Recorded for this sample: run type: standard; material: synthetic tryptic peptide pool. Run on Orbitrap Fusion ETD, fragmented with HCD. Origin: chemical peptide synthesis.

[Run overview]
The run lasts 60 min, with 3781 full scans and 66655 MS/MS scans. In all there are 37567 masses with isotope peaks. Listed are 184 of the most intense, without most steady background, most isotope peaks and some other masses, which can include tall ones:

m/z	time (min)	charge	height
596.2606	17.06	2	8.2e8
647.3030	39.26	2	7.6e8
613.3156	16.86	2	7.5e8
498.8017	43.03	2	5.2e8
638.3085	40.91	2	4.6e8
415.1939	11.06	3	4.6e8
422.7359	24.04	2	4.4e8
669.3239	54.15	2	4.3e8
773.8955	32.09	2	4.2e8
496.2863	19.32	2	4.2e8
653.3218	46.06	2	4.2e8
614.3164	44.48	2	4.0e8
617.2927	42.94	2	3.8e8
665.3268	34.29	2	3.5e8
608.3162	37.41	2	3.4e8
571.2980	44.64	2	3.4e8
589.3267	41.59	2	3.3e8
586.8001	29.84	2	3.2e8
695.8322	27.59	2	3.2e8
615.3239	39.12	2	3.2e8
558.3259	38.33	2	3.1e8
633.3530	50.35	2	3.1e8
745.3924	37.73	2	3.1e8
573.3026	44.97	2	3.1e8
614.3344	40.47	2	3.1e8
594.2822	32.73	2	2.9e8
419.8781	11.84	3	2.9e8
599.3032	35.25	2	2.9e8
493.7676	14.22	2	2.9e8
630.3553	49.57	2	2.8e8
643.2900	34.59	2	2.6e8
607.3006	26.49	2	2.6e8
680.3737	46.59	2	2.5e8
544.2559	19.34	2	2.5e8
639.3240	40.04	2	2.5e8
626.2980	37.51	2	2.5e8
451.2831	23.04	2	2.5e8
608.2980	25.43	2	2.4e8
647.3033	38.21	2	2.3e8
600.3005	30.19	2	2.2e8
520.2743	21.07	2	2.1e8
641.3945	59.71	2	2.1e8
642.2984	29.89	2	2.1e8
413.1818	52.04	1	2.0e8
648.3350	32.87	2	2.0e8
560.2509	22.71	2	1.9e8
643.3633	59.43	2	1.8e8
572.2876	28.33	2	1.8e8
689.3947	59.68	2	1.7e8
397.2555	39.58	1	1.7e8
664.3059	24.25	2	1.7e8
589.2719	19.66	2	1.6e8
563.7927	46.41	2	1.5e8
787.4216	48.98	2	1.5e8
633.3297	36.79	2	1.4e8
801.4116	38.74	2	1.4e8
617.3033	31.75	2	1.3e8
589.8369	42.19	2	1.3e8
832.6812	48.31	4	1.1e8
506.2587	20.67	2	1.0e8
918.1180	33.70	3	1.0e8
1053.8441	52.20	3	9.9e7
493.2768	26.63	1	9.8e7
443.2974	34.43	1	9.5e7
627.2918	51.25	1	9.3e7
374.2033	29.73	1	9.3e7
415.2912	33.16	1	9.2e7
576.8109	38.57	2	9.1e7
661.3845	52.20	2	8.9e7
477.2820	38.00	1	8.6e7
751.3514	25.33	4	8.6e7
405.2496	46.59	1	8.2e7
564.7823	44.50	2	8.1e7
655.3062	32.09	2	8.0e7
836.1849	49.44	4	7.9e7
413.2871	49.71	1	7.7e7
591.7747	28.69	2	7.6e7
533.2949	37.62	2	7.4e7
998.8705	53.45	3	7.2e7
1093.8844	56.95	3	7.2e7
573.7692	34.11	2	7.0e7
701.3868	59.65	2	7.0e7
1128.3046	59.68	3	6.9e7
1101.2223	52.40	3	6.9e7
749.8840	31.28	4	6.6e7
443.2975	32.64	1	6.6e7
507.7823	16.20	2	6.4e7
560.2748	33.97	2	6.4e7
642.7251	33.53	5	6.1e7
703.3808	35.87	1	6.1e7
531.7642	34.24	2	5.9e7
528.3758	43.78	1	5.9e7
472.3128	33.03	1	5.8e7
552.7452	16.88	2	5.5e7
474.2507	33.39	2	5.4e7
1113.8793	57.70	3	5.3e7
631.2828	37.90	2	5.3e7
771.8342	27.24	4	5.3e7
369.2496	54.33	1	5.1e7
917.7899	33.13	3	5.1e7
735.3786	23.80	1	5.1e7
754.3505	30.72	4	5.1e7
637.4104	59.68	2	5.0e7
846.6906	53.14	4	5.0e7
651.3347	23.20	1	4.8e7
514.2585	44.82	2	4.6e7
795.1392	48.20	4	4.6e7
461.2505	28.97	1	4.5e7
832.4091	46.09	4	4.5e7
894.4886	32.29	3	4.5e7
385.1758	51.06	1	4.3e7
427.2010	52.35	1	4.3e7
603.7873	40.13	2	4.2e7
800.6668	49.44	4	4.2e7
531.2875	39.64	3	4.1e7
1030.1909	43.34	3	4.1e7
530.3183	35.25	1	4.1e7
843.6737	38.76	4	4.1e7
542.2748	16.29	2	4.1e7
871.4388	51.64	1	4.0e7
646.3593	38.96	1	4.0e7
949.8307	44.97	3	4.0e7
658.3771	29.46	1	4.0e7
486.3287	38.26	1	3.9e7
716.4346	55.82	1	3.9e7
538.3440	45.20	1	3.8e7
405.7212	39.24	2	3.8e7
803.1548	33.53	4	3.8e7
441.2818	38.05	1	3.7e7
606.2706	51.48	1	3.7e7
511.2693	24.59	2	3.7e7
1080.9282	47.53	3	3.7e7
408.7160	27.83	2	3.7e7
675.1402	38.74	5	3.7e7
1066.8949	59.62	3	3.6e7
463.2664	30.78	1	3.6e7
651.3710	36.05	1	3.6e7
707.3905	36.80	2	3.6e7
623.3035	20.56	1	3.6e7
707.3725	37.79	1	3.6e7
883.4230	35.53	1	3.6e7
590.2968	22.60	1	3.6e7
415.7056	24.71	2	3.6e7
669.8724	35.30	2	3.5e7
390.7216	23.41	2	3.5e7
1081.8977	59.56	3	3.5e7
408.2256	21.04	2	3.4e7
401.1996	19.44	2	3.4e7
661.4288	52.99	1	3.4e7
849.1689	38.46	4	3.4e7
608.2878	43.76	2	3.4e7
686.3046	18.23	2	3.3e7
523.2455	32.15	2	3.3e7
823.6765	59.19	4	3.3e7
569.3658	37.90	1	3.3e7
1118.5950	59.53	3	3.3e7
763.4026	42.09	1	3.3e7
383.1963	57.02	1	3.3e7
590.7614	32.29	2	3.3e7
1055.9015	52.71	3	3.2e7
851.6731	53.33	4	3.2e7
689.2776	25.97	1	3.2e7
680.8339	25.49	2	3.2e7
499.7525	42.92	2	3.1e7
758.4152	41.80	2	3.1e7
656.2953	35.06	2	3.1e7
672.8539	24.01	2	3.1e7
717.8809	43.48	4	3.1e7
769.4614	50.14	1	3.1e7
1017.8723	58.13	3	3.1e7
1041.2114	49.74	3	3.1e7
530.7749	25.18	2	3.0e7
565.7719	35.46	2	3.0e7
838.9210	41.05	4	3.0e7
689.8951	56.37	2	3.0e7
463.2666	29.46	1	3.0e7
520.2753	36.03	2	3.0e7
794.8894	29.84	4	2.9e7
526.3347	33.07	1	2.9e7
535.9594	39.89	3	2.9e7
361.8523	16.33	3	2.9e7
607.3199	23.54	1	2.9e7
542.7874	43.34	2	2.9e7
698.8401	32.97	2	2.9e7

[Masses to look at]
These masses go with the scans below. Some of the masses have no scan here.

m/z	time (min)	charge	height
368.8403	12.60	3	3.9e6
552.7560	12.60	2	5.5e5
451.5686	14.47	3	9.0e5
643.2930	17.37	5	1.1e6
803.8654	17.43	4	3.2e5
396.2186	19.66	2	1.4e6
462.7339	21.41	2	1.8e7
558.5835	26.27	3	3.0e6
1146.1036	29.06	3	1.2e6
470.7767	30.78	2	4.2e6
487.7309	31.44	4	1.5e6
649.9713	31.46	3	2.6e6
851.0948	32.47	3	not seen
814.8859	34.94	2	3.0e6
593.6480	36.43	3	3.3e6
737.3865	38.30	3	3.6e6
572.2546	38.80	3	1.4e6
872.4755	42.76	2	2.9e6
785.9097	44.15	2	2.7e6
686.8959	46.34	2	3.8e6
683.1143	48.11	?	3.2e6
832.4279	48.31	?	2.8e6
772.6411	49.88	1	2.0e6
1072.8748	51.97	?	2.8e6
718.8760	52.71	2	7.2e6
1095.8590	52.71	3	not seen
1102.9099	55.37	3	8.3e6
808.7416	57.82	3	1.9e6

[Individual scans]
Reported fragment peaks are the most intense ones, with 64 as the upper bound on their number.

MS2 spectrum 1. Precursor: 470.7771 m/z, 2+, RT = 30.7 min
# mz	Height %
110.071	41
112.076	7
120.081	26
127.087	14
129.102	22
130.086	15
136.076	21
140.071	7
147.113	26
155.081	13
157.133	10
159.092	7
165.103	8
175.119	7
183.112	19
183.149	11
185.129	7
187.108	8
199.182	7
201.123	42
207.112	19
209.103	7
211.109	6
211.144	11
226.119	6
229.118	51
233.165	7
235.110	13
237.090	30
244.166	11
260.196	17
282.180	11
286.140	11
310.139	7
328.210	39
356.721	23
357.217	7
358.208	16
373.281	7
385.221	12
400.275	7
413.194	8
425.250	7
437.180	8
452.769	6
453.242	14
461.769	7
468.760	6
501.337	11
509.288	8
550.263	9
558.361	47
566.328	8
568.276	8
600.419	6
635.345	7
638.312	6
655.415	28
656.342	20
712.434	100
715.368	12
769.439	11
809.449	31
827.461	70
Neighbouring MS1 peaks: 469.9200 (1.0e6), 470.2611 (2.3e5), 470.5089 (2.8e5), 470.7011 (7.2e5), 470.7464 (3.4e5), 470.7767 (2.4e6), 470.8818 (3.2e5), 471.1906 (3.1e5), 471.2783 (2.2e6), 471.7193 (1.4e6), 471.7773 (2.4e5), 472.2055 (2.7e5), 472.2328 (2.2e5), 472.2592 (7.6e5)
Identified fragments: y1 +K (147.113), y2 +L (260.196), y3 +I (373.281), y5 +GA (501.337), y6 +G (558.361), y7 +P (655.415), y7(2+) (328.210), y8 +G (712.434), y8(2+) (356.721), y9 +D (827.461), b2 +LD (229.118), b3 +G (286.140), b7 (568.276), y1-H2O (129.102), y1-NH3 (130.086), y9-H2O (809.449), b2-H2O (211.109), b7-H2O (550.263), a2 (201.123), precursor-H2O(2+) (461.769), int. GP-CO (127.087), int. GP (155.081), int. AI-CO (157.133), int. AI (185.129), y8(2+)+i (357.217)
Candidates, best first:
* LDGPGGAILK (99%)

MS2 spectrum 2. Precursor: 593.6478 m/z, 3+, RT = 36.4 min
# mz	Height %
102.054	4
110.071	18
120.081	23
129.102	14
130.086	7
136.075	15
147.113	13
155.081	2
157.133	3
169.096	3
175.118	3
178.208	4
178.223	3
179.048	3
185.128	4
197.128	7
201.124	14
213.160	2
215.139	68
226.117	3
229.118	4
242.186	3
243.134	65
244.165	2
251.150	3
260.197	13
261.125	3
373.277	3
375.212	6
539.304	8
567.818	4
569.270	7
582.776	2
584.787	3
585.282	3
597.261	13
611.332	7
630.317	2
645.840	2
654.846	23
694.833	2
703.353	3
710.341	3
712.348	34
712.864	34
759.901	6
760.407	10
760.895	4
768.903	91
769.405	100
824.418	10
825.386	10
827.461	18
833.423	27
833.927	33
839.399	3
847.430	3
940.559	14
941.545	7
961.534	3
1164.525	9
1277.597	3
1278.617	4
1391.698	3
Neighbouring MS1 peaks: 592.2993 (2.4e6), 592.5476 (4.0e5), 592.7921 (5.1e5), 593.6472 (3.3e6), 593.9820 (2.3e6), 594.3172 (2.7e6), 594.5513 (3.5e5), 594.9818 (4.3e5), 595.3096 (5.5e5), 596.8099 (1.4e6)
Relative to scan 1, the neutral mass is about 838.38 Da heavier. The peaks in common include that scan's y1, y2, y3 and y9.
Identified fragments: y1 +K (147.113), y2 +L (260.197), y3 +I (373.277), y9 (827.461), y10 +L (940.559), y11(2+) +H (539.304), y12(2+) +G (567.818), y13(2+) +S (611.332), y14(2+) +S (654.846), y16(2+) +LD (768.903), y17(2+) +E (833.423), b2 +LE (243.134), b8 (839.399), y1-H2O (129.102), y1-NH3 (130.086), y2-H2O (242.186), y14-H2O(2+) (645.840), y15-H2O(2+) (703.353), y16-H2O(2+) (759.901), y17-H2O(2+) (824.418), b15-H2O(2+) (694.833), a2 (215.139), int. GP (155.081), int. AI-CO (157.133), int. AI (185.128), int. LD-CO (201.124), int. LD (229.118), int. HL (251.150), immonium E (102.054), immonium H (110.071), y16-H2O(2+)+i (760.407), y16(2+)+i (769.405), y17(2+)+i (833.927)
Candidates, best first:
* LELDSSGHLDGPGGAILK (99%)

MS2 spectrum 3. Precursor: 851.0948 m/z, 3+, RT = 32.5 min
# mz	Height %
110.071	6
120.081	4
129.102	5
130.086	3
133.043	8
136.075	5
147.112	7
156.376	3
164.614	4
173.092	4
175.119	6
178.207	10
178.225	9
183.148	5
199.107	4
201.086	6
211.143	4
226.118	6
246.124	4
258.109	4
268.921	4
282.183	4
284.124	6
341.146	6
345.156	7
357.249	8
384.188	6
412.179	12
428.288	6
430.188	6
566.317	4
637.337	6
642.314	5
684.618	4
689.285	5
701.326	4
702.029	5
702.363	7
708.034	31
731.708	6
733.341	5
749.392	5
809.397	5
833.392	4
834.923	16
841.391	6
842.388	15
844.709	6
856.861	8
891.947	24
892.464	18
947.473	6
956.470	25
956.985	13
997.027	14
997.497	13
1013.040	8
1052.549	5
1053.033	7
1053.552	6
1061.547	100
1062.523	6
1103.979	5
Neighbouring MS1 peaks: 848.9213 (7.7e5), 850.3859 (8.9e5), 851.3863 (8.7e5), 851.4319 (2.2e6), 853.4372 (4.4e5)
Identified fragments: y1 +K (147.112), y3 +PI (357.249), y4 +A (428.288), y16(2+) (749.392), y19(2+) +GGG (834.923), y20(2+) +N (891.947), y21(2+) +E (956.470), y22(2+) +L (1013.040), y23(2+) +P (1061.547), b5 (430.188), b11 (997.497), b24(2+) (1062.523), y1-H2O (129.102), y1-NH3 (130.086), y21-H2O(2+) (947.473), y23-H2O(2+) (1052.549), y23-NH3(2+) (1053.033), b4-H2O (341.146), b5-H2O (412.179), int. TA (173.092), int. PL-CO (183.148), int. AE (201.086), int. PL (211.143), int. APL (282.183), y21(2+)+i (956.985), y23-NH3(2+)+i (1053.552)
Candidates, best first:
* GTAEAPLENGGGGDSGAGALERGVAPIK (90%)

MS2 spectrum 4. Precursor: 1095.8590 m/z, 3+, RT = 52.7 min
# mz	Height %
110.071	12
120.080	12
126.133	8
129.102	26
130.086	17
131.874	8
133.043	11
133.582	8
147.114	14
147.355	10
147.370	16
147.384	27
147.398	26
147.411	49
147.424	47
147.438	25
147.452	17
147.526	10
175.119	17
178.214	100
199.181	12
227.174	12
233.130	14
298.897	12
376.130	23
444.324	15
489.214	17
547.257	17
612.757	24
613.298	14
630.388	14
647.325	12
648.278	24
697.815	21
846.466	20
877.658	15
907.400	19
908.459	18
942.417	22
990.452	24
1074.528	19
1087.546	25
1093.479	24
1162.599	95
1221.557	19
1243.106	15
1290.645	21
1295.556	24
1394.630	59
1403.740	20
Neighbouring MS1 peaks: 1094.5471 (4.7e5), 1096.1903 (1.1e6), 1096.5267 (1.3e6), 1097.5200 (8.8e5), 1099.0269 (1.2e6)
Identified fragments: y1 +K (147.114), y4 +ALL (444.324), y5 +W (630.388), y7 +SE (846.466), y10 +GQM (1162.599), y11 +Q (1290.645), y12 +L (1403.740), b5 (547.257), b8 +VTC[+57.0215] (907.400), b10 +GE (1093.479), b11(2+) +M (612.757), b12 +A (1295.556), b12(2+) (648.278), b13 +V (1394.630), b13(2+) (697.815), y1-H2O (129.102), y1-NH3 (130.086), y9-H2O (1087.546), int. LL-CO (199.181), int. LL (227.174), int. C[+57.0215]TN (376.130), int. C[+57.0215]TNL (489.214), immonium F (120.080), immonium C(cam) (133.043)
Candidates, best first:
* RFGADVTC[+57.0215]GEMAVC[+57.0215]TNLLQGQMSEWALLK (90%)

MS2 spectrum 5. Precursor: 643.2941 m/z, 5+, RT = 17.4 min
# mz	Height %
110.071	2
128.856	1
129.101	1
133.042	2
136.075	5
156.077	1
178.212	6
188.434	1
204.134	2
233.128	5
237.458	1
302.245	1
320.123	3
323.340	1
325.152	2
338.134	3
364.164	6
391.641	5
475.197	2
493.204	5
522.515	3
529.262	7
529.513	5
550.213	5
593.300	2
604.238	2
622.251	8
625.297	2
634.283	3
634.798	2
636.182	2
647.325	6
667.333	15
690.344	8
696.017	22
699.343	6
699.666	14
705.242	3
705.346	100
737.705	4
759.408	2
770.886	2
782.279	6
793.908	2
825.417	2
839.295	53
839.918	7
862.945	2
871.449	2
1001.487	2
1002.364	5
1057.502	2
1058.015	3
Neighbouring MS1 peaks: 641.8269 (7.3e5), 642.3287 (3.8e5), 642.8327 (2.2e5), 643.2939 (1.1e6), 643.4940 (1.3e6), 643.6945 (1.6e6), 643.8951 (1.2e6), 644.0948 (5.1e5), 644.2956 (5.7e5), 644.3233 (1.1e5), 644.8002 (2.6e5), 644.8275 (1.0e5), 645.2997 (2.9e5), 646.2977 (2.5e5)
Identified fragments: y2 +GK (204.134), y3 +C[+57.0215] (364.164), y4 +E (493.204), y5 +E (622.251), y6 +C[+57.0215] (782.279), y6(2+) (391.641), y7 +G (839.295), y8 +Y (1002.364), y9(2+) +P (550.213), b3 +SSY (338.134), b13(2+) (759.408), b15(2+) +SH (871.449), b18(3+) +SGN (667.333), b19(2+) +N (1057.502), b19(3+) (705.346), b20(3+) +P (737.705), y1-H2O (129.101), y4-H2O (475.197), y5-H2O (604.238), b3-H2O (320.123), b14-H2O(2+) (793.908), b15-NH3(2+) (862.945), immonium H (110.071), immonium C(cam) (133.042), immonium Y (136.075), b19(2+)+i (1058.015)
Candidates, best first:
* SSYVHSSLHRHIISHSGNNPYGC[+57.0215]EEC[+57.0215]GK (90%)

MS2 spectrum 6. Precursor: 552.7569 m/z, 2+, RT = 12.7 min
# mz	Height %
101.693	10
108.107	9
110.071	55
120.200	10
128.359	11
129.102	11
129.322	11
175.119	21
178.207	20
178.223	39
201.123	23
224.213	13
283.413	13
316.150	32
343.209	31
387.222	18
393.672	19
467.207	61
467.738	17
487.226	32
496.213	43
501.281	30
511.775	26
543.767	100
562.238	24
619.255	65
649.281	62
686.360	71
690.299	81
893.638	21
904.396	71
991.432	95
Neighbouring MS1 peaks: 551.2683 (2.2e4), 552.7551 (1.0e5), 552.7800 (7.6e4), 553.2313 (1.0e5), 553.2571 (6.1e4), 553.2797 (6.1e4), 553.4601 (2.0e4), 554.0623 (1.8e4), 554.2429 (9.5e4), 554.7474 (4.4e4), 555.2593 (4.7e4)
Identified fragments: y5 (562.238), y6 +G (619.255), y7 +A (690.299), y9 +DV (904.396), y10 +S (991.432), y10(2+) (496.213), b2 +IS (201.123), b3 +D (316.150), immonium H (110.071)
Candidates, best first:
* ISDVAGPHGDH (99%)

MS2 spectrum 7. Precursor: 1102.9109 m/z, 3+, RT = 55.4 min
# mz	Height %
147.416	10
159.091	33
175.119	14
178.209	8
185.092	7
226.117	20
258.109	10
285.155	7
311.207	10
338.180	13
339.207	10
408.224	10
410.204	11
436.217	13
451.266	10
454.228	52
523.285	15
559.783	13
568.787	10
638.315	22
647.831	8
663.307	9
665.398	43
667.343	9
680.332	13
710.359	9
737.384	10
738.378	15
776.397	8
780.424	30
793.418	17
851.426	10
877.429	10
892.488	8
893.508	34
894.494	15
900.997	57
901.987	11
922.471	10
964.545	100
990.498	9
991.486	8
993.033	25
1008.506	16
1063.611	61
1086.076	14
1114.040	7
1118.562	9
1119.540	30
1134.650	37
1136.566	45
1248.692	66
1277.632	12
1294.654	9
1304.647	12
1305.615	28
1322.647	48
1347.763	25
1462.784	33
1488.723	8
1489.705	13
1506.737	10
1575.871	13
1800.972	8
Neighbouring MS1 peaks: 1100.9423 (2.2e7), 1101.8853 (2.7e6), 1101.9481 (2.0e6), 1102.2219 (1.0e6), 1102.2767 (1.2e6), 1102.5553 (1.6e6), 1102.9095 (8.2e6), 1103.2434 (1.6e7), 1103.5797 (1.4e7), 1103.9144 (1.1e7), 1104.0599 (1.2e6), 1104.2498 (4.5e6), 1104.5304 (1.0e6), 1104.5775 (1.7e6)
Identified fragments: y1 +R (175.119), y2 +Y (338.180), y3 +L (451.266), y5 +TL (665.398), y6 +D (780.424), y7 +L (893.508), y8 +A (964.545), y9 +V (1063.611), y10 +A (1134.650), y11 +N (1248.692), y12 +V (1347.763), y13 +D (1462.784), y14 +L (1575.871), y17 +PGA (1800.972), y17(2+) (900.997), y19(2+) +PS (993.033), y20(2+) +W (1086.076), b2 +QE (258.109), b6 (680.332), b7 +L (793.418), b9 +TN (1008.506), b10 +Q (1136.566), b10(2+) (568.787), b11 +W (1322.647), b12(2+) +P (710.359), b13 +S (1506.737), y17-NH3(2+) (892.488), b4-H2O (454.228), b6-NH3 (663.307), b7-NH3 (776.397), b8-NH3 (877.429), b9-H2O (990.498), b9-NH3 (991.486), b10-H2O (1118.562), b10-NH3 (1119.540), b10-H2O(2+) (559.783), b11-H2O (1304.647), b11-NH3 (1305.615), b13-H2O (1488.723), b13-NH3 (1489.705), b21-NH3(2+) (1114.040), a11 (1294.654), int. PS (185.092), int. PGA (226.117), int. VNA (285.155), int. PGAL (339.207), int. PSPGA (410.204), int. PSPGAL (523.285), immonium W (159.091)
Candidates, best first:
* QELTAHLTNQWPSPGALDVNAVALDTLLYR (99%)

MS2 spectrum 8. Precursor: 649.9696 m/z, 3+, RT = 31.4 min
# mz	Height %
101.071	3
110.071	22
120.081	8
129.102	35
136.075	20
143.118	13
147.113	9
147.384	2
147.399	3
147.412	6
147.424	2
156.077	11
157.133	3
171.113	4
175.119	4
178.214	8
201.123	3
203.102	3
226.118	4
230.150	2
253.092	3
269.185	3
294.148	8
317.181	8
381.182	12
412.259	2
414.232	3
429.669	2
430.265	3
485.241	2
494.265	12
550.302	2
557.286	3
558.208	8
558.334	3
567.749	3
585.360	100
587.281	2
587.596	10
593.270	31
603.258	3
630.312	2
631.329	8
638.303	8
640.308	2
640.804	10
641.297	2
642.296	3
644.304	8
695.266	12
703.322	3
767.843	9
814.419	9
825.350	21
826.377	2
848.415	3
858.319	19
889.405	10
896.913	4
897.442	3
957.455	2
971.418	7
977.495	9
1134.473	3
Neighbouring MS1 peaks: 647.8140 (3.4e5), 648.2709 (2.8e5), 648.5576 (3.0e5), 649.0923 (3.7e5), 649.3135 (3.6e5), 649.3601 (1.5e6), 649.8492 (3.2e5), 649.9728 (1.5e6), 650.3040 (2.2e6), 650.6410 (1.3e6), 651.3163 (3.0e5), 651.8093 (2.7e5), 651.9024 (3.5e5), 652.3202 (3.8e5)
Identified fragments: y1 +H (156.077), y4 +C[+57.0215]QN (558.208), y5 +H (695.266), y6 +Y (858.319), y6(2+) (429.669), y7 +I (971.418), y8 +Y (1134.473), y8(2+) (567.749), y9(2+) +A (603.258), y11(2+) +SL (703.322), y12(2+) +E (767.843), y13(2+) +D (825.350), y14(2+) +K (889.405), y14(3+) (593.270), b2 +GL (171.113), b4 +KD (414.232), b6 +ES (630.312), b8 +LA (814.419), b9 +Y (977.495), b15(2+) (896.913), y2-NH3 (253.092), a2 (143.118), precursor-NH3(3+) (644.304), immonium Q (101.071), immonium H (110.071), immonium Y (136.075)
Candidates, best first:
* GLKDESLAYIYHC[+57.0215]QNH (99%)

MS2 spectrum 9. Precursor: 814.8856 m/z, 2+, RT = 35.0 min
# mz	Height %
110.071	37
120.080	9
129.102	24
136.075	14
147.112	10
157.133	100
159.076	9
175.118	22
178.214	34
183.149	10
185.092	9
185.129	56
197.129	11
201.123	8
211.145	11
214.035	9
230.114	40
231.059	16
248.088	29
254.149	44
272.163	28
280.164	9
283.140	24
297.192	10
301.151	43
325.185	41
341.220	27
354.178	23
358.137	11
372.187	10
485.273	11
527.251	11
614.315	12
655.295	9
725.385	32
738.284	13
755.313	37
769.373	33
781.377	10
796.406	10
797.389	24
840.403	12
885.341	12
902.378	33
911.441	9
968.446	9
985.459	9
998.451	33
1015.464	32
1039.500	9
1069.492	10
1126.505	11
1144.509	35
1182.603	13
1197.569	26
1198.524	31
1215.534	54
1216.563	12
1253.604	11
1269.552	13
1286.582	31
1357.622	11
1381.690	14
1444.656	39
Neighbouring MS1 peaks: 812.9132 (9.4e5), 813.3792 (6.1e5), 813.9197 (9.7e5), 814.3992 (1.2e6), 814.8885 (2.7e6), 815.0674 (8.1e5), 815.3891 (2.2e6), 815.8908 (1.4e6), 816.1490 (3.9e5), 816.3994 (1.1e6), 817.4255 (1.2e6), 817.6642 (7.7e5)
Identified fragments: y2 +ND (248.088), y7 (755.313), y8 +F (902.378), y9 +I (1015.464), y10 +E (1144.509), y11 +A (1215.534), y12 +A (1286.582), y13 +A (1357.622), y14 +S (1444.656), b2 +AI (185.129), b3 +S (272.163), b6 +AAA (485.273), b7 +E (614.315), b12 (1182.603), b14 +AQ (1381.690), y2-NH3 (231.059), y3-H2O (358.137), y7-NH3 (738.284), y8-NH3 (885.341), y9-NH3 (998.451), y10-H2O (1126.505), y11-NH3 (1198.524), y12-NH3 (1269.552), b3-H2O (254.149), b4-H2O (325.185), a2 (157.133), int. SA (159.076), int. IS (201.123), int. SAA (230.114), int. SAAA (301.151), immonium H (110.071), immonium F (120.080)
Candidates, best first:
* AISAAAEIFHGNAQND (99%)

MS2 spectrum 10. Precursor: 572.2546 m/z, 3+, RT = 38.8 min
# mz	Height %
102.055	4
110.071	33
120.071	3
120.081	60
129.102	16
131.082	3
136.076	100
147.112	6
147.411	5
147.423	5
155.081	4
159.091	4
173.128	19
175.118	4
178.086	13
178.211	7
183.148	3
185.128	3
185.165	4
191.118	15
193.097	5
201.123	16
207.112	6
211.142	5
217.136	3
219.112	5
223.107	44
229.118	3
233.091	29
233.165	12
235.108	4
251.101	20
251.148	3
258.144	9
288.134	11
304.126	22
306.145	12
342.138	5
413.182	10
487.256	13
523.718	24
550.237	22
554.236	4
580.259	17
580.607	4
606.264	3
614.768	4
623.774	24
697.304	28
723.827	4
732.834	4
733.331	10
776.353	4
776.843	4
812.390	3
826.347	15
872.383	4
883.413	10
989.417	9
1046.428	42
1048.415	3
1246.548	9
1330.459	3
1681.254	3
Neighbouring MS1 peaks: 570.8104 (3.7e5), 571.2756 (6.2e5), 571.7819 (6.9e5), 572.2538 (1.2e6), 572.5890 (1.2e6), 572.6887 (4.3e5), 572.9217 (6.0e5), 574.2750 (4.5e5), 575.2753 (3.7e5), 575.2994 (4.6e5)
Identified fragments: y3 +GHE (342.138), y4 +A (413.182), y5 +H (550.237), y6 +F (697.304), y7 +E (826.347), y8 +Y (989.417), y9 +G (1046.428), y9(2+) (523.718), y10(2+) +L (580.259), y11 +S (1246.548), y11(2+) (623.774), y13(2+) +AF (732.834), y14(2+) +S (776.353), b2 +YS (251.101), y11-H2O(2+) (614.768), y13-H2O(2+) (723.827), b2-H2O (233.091), b3-H2O (304.126), a2 (223.107), int. SL-CO (173.128), int. AF-CO (191.118), int. SL (201.123), int. FS-CO (207.112), int. AF (219.112), int. FS (235.108), int. SLG (258.144), int. SAF-H2O (288.134), int. SAF (306.145), immonium E (102.055), immonium H (110.071), immonium F (120.081), immonium Y (136.076), y14(2+)+i (776.843)
Candidates, best first:
* YSAFSLGYEFHAGHE (99%)

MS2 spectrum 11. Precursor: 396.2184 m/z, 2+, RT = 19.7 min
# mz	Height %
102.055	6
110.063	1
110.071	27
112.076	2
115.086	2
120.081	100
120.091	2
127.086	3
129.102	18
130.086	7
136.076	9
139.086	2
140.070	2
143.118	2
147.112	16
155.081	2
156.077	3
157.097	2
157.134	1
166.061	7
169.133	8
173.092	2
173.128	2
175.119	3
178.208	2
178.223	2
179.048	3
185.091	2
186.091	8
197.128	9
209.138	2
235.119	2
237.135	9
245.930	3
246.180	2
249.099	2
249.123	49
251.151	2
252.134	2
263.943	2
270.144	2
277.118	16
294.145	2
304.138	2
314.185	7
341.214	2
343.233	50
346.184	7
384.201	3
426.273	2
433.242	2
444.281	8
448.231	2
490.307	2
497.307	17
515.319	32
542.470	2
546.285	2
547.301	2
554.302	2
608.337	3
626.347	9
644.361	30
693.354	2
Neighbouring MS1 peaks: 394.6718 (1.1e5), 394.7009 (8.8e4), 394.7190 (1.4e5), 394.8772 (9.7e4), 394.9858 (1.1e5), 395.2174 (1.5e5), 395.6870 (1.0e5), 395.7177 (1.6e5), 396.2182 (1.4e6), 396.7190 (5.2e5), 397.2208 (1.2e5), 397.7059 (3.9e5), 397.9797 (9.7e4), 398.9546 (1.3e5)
Identified fragments: y1 +K (147.112), y2 +V (246.180), y3 +P (343.233), y4 +T (444.281), y5 +A (515.319), y6 +E (644.361), b2 +FE (277.118), y1-H2O (129.102), y1-NH3 (130.086), y4-H2O (426.273), y5-H2O (497.307), y6-H2O (626.347), a2 (249.123), int. AT-H2O (155.081), int. PV-CO (169.133), int. AT (173.092), int. PV (197.128), int. ATP-H2O (252.134), int. ATP (270.144), immonium E (102.055), immonium F (120.081)
Candidates, best first:
* FEATPVK (99%)

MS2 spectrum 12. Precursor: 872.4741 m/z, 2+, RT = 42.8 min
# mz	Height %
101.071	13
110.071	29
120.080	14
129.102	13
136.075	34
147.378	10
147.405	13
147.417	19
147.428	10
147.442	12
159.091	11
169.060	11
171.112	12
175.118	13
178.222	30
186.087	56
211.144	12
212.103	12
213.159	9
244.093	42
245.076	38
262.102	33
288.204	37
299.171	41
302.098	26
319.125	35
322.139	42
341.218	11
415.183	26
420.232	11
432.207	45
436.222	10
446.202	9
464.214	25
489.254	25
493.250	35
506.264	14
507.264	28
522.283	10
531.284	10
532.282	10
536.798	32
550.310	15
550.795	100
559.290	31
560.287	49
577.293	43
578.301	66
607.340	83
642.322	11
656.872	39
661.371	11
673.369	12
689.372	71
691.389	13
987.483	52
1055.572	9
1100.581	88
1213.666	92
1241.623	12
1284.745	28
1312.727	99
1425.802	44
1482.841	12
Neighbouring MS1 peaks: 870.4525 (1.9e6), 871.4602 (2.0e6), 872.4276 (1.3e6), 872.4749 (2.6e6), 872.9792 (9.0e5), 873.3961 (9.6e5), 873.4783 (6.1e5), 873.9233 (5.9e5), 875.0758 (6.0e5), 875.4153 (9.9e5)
Identified fragments: y2 +QD (262.102), y3 +G (319.125), y4 +L (432.207), y11 (1055.572), b2 +GL (171.112), b4 +GA (299.171), b6 +GH (493.250), b8 +PV (689.372), b13 (1100.581), b13(2+) (550.795), b14 +L (1213.666), b14(2+) (607.340), b15 +V (1312.727), b15(2+) (656.872), b16 +L (1425.802), b17 +G (1482.841), y2-H2O (244.093), y2-NH3 (245.076), y3-NH3 (302.098), y4-NH3 (415.183), a8 (661.371), a15 (1284.745), int. GQ (186.087), int. LV (213.159), int. GGIL (341.218), immonium Q (101.071), immonium H (110.071)
Candidates, best first:
* GLGAGHPVPSGGILVLGQD (99%)

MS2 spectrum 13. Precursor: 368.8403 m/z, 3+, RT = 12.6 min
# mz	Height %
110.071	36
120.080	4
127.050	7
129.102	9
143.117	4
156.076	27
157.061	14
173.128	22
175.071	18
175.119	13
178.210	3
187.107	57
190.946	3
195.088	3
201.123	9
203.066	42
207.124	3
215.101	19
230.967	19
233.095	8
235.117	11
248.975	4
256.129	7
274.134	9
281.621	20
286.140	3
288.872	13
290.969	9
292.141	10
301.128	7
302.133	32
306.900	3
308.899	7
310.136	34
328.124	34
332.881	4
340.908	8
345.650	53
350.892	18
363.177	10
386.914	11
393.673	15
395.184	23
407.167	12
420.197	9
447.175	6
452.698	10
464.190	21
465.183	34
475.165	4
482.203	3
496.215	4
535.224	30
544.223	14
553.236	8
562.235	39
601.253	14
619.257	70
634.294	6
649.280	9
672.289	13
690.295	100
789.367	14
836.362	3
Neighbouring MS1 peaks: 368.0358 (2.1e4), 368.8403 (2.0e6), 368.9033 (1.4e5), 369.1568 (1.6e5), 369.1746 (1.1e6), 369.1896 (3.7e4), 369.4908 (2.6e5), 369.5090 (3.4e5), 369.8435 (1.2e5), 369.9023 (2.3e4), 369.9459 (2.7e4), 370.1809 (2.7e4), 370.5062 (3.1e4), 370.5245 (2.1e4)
The same neutral mass as scan 6, in a different charge state and at about the same time. Shared peaks include scan 6's b2, y5, y6, y7 and y10(2+).
Identified fragments: y1 +H (156.076), y3 +GD (328.124), y4 +H (465.183), y4(2+) (233.095), y5 +P (562.235), y5(2+) (281.621), y6 +G (619.257), y7 +A (690.295), y7(2+) (345.650), y8 +V (789.367), y8(2+) (395.184), y9(2+) +D (452.698), y9(3+) (302.133), y10(2+) +S (496.215), b2 +IS (201.123), y2-H2O(2+) (127.050), y4-H2O (447.175), y5-H2O (544.223), y6-H2O (601.253), y6-H2O(2+) (301.128), y7-H2O (672.289), a2 (173.128), int. SD-CO (175.071), int. DV-CO (187.107), int. HG (195.088), int. SD (203.066), int. PH-CO (207.124), int. DV (215.101), int. PH (235.117), int. DVA (286.140), int. GPH (292.141), int. AGPH (363.177), int. PHGD (407.167), immonium H (110.071)
Candidates, best first:
* ISDVAGPHGDH (99%)

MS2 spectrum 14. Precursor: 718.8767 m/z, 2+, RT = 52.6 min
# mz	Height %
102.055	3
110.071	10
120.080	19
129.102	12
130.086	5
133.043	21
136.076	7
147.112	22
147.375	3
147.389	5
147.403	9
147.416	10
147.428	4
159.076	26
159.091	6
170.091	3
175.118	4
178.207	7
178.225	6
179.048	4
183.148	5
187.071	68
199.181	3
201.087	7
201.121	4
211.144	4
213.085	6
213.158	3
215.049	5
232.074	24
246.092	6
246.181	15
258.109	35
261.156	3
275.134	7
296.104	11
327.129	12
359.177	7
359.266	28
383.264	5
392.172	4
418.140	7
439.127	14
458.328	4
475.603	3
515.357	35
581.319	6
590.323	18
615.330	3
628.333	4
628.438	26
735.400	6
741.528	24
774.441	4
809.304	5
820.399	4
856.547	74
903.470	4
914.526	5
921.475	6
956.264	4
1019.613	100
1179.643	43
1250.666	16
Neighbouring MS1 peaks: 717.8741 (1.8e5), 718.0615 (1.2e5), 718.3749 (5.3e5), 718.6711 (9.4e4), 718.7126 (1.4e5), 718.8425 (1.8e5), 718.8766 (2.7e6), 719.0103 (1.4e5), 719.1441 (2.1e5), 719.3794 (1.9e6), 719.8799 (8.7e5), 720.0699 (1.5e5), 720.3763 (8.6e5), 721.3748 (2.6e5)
Identified fragments: y1 +K (147.112), y2 +V (246.181), y3 +L (359.266), y4 +V (458.328), y5 +G (515.357), y6 +L (628.438), y7 +L (741.528), y8 +D (856.547), y9 +Y (1019.613), y10 +C[+57.0215] (1179.643), y10(2+) (590.323), y11 +A (1250.666), b2 +DA (187.071), b3 +A (258.109), b4 +C[+57.0215] (418.140), b7 +YDL (809.304), y1-H2O (129.102), y1-NH3 (130.086), y10-H2O(2+) (581.319), a2 (159.076), int. VL (213.158), int. AC[+57.0215] (232.074), int. LLGV (383.264), int. C[+57.0215]YD (439.127), immonium C(cam) (133.043), immonium Y (136.076)
Candidates, best first:
* DAAC[+57.0215]YDLLGVLVK (99%)

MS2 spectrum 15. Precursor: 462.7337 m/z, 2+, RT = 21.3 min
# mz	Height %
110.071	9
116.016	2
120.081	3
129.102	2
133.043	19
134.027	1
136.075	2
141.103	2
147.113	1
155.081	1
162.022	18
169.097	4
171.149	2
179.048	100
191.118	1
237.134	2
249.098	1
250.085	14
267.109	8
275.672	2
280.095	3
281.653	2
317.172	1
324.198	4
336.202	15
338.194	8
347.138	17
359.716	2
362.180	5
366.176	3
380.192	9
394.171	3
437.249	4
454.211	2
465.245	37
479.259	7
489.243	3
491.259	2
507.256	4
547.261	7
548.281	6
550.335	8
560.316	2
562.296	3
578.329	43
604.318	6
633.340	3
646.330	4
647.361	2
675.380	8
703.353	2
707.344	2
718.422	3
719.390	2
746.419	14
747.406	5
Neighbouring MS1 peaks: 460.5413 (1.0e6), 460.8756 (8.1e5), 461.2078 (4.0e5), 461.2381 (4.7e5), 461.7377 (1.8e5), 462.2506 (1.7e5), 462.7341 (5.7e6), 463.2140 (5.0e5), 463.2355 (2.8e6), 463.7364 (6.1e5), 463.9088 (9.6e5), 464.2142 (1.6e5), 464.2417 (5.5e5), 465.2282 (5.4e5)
Identified fragments: y1 +C[+57.0215] (179.048), y2 +A (250.085), y3 +P (347.138), b3 +VVH (336.202), b4 +E (465.245), b5 +L (578.329), b6 +P (675.380), b6(2+) (338.194), b7 +A (746.419), b5-H2O (560.316), a2 (171.149), a4 (437.249), a5 (550.335), a7 (718.422), int. PA-CO (141.103), int. PA (169.097), int. VH (237.134), int. HE-H2O (249.098), int. HE (267.109), int. HEL-H2O (362.180), int. VHE (366.176), int. HEL (380.192), int. VHEL (479.259), immonium H (110.071), immonium C(cam) (133.043)
Candidates, best first:
* VVHELPAC[+57.0215] (99%)

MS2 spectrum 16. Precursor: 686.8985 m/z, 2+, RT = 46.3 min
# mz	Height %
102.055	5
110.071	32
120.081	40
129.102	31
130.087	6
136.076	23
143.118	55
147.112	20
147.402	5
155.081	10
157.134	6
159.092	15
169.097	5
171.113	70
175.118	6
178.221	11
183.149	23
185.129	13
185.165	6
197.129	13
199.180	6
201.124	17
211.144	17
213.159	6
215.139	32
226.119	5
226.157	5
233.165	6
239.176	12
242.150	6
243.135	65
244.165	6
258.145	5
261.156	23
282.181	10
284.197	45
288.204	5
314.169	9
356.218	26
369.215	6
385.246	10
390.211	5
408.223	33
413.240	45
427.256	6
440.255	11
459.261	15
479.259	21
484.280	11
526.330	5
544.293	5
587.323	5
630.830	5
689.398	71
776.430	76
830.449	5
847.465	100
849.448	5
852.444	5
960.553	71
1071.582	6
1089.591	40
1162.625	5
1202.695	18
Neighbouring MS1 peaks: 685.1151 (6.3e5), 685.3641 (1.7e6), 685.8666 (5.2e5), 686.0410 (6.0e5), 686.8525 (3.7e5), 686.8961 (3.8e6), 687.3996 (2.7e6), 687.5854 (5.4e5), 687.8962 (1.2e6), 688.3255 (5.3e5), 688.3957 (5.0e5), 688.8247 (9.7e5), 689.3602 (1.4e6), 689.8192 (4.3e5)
Identified fragments: y1 +K (147.112), y2 +N (261.156), y3 +F (408.223), y4 +A (479.259), y6 +PL (689.398), y7 +S (776.430), y8 +A (847.465), y9 +L (960.553), y10 +E (1089.591), b2 +AV (171.113), b3 +L (284.197), b4 +E (413.240), b5 +L (526.330), y1-H2O (129.102), y1-NH3 (130.087), y3-H2O (390.211), y8-NH3 (830.449), y10-H2O (1071.582), a2 (143.118), a4 (385.246), int. LA-CO (157.134), int. PL-CO (183.149), int. LA (185.129), int. VL-CO (185.165), int. PL (211.144), int. VL (213.159), int. LE-CO (215.139), int. LE (243.135), int. PLA (282.181), int. ELA (314.169), int. LEL (356.218), int. LASP (369.215), int. LELA (427.256), immonium E (102.055), immonium F (120.081)
Candidates, best first:
* AVLELASPLAFNK (99%)

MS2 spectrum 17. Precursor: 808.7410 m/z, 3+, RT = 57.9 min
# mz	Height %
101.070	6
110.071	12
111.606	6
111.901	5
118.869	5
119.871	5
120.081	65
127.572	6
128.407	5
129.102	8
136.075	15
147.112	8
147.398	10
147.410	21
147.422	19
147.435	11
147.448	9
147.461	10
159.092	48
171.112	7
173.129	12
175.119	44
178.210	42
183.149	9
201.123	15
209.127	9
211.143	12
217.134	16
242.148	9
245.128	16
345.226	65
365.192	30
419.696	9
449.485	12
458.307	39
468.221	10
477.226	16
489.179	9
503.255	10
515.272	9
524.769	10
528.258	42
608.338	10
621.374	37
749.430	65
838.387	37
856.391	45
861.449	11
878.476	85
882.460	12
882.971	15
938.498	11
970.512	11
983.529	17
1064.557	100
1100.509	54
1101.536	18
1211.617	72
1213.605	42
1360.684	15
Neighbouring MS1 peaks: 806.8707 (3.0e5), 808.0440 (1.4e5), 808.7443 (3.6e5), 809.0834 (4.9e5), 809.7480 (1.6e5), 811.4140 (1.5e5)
Identified fragments: y1 +R (175.119), y3 +GL (345.226), y4 +L (458.307), y5 +Y (621.374), y6 +Q (749.430), y7 +E (878.476), y8 +W (1064.557), y9 +F (1211.617), b4 (365.192), b5 +Y (528.258), b9 (856.391), b10(2+) +P (477.226), b11 +F (1100.509), b12 +L (1213.605), b13 +F (1360.684), b15(2+) +WE (838.387), y7-NH3 (861.449), b9-H2O(2+) (419.696), b10-H2O(2+) (468.221), a2 (129.102), int. LG (171.112), int. PF-CO (217.134), int. PF (245.128), immonium Q (101.070), immonium H (110.071), immonium F (120.081), immonium Y (136.075), immonium W (159.092)
Candidates, best first:
* GVHAYPSGSPFLFWEQYLGLR (99%)

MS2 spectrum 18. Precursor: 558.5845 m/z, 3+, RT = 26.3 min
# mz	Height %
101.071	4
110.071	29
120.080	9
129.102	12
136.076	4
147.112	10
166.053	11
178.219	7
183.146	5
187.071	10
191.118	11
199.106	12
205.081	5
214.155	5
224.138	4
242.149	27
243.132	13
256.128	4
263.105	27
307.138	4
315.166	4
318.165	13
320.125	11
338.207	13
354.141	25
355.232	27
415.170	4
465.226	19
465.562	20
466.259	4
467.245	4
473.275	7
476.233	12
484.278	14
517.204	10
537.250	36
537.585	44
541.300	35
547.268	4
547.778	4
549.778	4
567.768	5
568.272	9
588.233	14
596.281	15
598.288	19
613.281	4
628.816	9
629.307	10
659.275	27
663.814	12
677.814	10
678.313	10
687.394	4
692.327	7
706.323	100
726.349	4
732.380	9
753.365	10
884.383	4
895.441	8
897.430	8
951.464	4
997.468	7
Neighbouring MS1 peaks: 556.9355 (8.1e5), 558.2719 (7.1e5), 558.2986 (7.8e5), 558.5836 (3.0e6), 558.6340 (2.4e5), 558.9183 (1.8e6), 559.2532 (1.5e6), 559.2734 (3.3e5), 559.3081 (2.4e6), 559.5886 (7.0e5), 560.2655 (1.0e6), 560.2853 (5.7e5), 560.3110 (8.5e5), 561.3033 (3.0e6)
Identified fragments: -
Candidates, best first: no reliable match

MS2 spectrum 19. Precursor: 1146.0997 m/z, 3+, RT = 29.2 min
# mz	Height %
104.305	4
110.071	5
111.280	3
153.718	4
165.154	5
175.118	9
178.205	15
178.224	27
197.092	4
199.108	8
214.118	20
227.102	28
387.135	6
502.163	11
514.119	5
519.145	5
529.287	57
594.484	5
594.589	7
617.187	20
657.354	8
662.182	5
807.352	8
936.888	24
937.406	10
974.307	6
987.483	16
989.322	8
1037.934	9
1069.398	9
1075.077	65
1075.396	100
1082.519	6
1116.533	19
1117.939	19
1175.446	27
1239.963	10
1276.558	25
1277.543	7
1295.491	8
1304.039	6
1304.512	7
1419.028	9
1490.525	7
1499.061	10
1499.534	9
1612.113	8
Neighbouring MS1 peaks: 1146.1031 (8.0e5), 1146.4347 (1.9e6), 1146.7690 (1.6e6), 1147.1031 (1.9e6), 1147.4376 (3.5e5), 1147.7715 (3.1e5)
Identified fragments: y1 +R (175.118), y4 +PAW (529.287), y5 +Q (657.354), y8 +C[+57.0215]GL (987.483), y9 +E (1116.533), y10 +C[+57.0215] (1276.558), y13(2+) +EAH (807.352), y16(2+) +GSD (936.888), y18(2+) +SD (1037.934), y19(2+) +C[+57.0215] (1117.939), y20(2+) +D (1175.446), y21(2+) +E (1239.963), y22(2+) +Q (1304.039), y24(2+) +DD (1419.028), y25(2+) +C[+57.0215] (1499.061), y27(2+) +PE (1612.113), y27(3+) (1075.077), b2 +VN (214.118), y22-NH3(2+) (1295.491), y25-NH3(2+) (1490.525), b2-NH3 (197.092), b9-H2O (1069.398), int. PE-CO (199.108), int. PE (227.102), int. PEC[+57.0215] (387.135), int. PEC[+57.0215]D (502.163), int. C[+57.0215]DDQ (519.145), int. PEC[+57.0215]DD (617.187), immonium H (110.071), y27(3+)+i (1075.396), y10+i (1277.543)
Candidates, best first:
* VNPEC[+57.0215]DDQEDC[+57.0215]SDGSDEAHC[+57.0215]EC[+57.0215]GLQPAWR (99%)

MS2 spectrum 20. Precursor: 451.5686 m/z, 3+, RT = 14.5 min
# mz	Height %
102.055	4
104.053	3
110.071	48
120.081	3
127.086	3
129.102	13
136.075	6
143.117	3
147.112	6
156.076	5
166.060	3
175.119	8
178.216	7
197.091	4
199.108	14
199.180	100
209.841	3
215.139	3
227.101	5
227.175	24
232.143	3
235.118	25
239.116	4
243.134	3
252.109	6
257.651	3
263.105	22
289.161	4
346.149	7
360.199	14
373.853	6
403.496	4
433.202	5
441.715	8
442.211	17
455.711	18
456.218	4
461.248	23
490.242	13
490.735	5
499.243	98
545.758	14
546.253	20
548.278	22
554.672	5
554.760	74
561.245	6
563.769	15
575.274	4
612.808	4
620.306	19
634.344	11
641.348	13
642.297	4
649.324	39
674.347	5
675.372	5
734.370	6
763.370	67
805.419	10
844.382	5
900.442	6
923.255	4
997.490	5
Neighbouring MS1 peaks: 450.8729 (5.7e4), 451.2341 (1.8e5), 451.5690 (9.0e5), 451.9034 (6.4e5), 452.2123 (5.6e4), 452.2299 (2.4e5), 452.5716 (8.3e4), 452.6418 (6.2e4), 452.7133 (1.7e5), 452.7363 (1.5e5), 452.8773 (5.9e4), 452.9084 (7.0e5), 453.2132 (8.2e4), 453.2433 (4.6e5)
Identified fragments: y1 +R (175.119), y2 +G (232.143), y3 +G (289.161), y4 +A (360.199), y5 +T (461.248), y6 +S (548.278), y7 +T (649.324), y8 +N (763.370), y10 +PH (997.490), y10(2+) (499.243), y11(2+) +E (563.769), y12(2+) +I (620.306), b2 +LI (227.175), b7 (805.419), y9-H2O(2+) (441.715), y9-NH3(2+) (442.211), y10-H2O(2+) (490.242), y10-NH3(2+) (490.735), y11-H2O(2+) (554.760), a2 (199.180), int. EP-CO (199.108), int. IE-CO (215.139), int. EP (227.101), int. PH (235.118), int. IE (243.134), int. HN (252.109), immonium E (102.055), immonium H (110.071)
Candidates, best first:
* LIEPHNTSTAGGR (99%)

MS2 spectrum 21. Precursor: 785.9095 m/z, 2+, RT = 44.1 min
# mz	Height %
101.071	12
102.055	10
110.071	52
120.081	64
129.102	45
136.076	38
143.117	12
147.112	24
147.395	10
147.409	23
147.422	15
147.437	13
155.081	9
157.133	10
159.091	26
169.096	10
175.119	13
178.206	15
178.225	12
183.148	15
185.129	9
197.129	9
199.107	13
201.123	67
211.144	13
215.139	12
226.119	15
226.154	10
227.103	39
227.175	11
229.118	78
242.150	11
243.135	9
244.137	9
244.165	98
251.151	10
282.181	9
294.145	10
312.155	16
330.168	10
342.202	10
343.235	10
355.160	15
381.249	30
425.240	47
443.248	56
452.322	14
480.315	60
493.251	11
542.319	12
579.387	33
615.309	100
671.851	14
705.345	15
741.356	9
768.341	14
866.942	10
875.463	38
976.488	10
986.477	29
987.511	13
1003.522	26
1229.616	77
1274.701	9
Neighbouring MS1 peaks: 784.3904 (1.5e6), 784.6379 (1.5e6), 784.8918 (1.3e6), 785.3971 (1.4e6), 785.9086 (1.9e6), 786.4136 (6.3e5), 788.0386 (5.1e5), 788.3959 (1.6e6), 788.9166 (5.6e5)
Identified fragments: y1 +K (147.112), y2 +P (244.165), y6 (705.345), y8 +GI (875.463), y9 +Q (1003.522), y11 +PE (1229.616), y11(2+) (615.309), y12(2+) +L (671.851), b2 +DL (229.118), b3 +L (342.202), y1-H2O (129.102), y2-H2O (226.154), y9-NH3 (986.477), y9-H2O(2+) (493.251), a2 (201.123), int. LP-CO (183.148), int. PE-CO (199.107), int. LP (211.144), int. PE (227.103), int. LL (227.175), int. IQ (242.150), int. PEQ (355.160), immonium Q (101.071), immonium E (102.055), immonium F (120.081)
Candidates, best first:
* DLLPEQGIQDAFPK (99%)

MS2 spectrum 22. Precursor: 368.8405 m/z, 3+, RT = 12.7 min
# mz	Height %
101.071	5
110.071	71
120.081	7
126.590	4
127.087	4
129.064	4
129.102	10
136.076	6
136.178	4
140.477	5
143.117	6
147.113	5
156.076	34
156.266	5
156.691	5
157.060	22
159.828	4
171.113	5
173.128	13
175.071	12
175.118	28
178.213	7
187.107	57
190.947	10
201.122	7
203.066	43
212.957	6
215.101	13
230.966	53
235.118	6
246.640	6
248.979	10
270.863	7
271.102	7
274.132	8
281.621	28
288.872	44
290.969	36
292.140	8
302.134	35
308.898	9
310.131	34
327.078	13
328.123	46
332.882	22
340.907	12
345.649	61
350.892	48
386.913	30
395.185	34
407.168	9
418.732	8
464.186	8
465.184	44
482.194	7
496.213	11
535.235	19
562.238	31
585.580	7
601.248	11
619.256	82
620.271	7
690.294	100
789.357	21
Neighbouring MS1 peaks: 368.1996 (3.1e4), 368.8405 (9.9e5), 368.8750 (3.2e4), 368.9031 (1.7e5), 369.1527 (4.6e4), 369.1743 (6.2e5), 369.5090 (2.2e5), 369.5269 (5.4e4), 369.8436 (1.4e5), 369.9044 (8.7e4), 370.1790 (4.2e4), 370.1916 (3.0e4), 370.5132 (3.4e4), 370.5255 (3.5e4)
The same neutral mass as scan 6, in a different charge state and at about the same time. Recurring here: that scan's b2, y5, y6, y7 and y10(2+).
Identified fragments: y1 +H (156.076), y2 +D (271.102), y3 +G (328.123), y4 +H (465.184), y5 +P (562.238), y5(2+) (281.621), y6 +G (619.256), y6(2+) (310.131), y7 +A (690.294), y7(2+) (345.649), y8 +V (789.357), y8(2+) (395.185), y9(3+) +D (302.134), y10(2+) +S (496.213), b2 +IS (201.122), y6-H2O (601.248), a2 (173.128), int. AG-CO (101.071), int. AG (129.064), int. VA-CO (143.117), int. VA (171.113), int. SD-CO (175.071), int. DV-CO (187.107), int. SD (203.066), int. DV (215.101), int. PH (235.118), int. GPH (292.140), int. PHGD (407.168), immonium H (110.071)
Candidates, best first:
* ISDVAGPHGDH (99%)

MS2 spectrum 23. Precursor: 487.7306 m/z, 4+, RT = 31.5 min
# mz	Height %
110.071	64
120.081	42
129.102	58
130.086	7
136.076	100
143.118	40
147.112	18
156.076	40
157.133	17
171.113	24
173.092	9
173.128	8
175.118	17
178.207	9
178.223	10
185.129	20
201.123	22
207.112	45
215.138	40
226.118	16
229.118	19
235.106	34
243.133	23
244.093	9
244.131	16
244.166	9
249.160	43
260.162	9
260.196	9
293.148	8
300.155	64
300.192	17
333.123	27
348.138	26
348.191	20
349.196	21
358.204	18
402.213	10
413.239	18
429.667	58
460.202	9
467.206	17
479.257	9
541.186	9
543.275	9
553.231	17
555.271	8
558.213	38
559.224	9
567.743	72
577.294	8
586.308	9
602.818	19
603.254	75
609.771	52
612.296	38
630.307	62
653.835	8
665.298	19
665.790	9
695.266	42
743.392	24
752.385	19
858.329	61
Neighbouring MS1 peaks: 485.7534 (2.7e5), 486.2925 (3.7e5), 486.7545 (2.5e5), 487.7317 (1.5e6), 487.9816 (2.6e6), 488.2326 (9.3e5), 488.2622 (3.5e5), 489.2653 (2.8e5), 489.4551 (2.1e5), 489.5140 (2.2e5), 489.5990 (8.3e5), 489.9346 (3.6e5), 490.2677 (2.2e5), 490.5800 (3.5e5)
Same neutral mass as scan 8, in a different charge state and at about the same time. Shared peaks include scan 8's b6, y1, y4, y5, y6, y6(2+), y8(2+) and y9(2+).
Identified fragments: y1 +H (156.076), y4 +C[+57.0215]QN (558.213), y5 +H (695.266), y5(2+) (348.138), y6 +Y (858.329), y6(2+) (429.667), y8(2+) +YI (567.743), y9(2+) +A (603.254), b2 +GL (171.113), b5 +KDE (543.275), b6 +S (630.307), b7 +L (743.392), y4-NH3 (541.186), y8-NH3(2+) (559.224), b6-H2O (612.296), a2 (143.118), int. LA-CO (157.133), int. SL-CO (173.128), int. LA (185.129), int. SL (201.123), int. AY-CO (207.112), int. AY (235.106), int. KD (244.131), int. LAY (348.191), int. KDES (460.202), immonium H (110.071), immonium Y (136.076)
Candidates, best first:
* GLKDESLAYIYHC[+57.0215]QNH (99%)

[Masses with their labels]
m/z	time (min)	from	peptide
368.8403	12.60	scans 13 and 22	ISDVAGPHGDH
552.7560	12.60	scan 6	ISDVAGPHGDH
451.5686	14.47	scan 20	LIEPHNTSTAGGR
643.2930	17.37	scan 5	SSYVHSSLHRHIISHSGNNPYGC[+57.0215]EEC[+57.0215]GK
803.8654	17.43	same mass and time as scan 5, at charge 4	SSYVHSSLHRHIISHSGNNPYGC[+57.0215]EEC[+57.0215]GK
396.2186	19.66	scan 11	FEATPVK
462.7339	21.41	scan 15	VVHELPAC[+57.0215]
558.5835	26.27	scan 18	unknown
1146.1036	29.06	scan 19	VNPEC[+57.0215]DDQEDC[+57.0215]SDGSDEAHC[+57.0215]EC[+57.0215]GLQPAWR
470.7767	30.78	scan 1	LDGPGGAILK
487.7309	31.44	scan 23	GLKDESLAYIYHC[+57.0215]QNH
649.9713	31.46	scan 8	GLKDESLAYIYHC[+57.0215]QNH
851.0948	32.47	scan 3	GTAEAPLENGGGGDSGAGALERGVAPIK
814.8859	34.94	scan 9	AISAAAEIFHGNAQND
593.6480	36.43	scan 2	LELDSSGHLDGPGGAILK
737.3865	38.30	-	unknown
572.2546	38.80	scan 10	YSAFSLGYEFHAGHE
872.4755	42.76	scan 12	GLGAGHPVPSGGILVLGQD
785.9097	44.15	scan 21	DLLPEQGIQDAFPK
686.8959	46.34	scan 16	AVLELASPLAFNK
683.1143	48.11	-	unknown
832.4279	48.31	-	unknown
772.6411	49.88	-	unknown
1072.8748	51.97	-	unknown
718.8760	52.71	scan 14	DAAC[+57.0215]YDLLGVLVK
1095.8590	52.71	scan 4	RFGADVTC[+57.0215]GEMAVC[+57.0215]TNLLQGQMSEWALLK
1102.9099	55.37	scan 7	QELTAHLTNQWPSPGALDVNAVALDTLLYR
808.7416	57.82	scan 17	GVHAYPSGSPFLFWEQYLGLR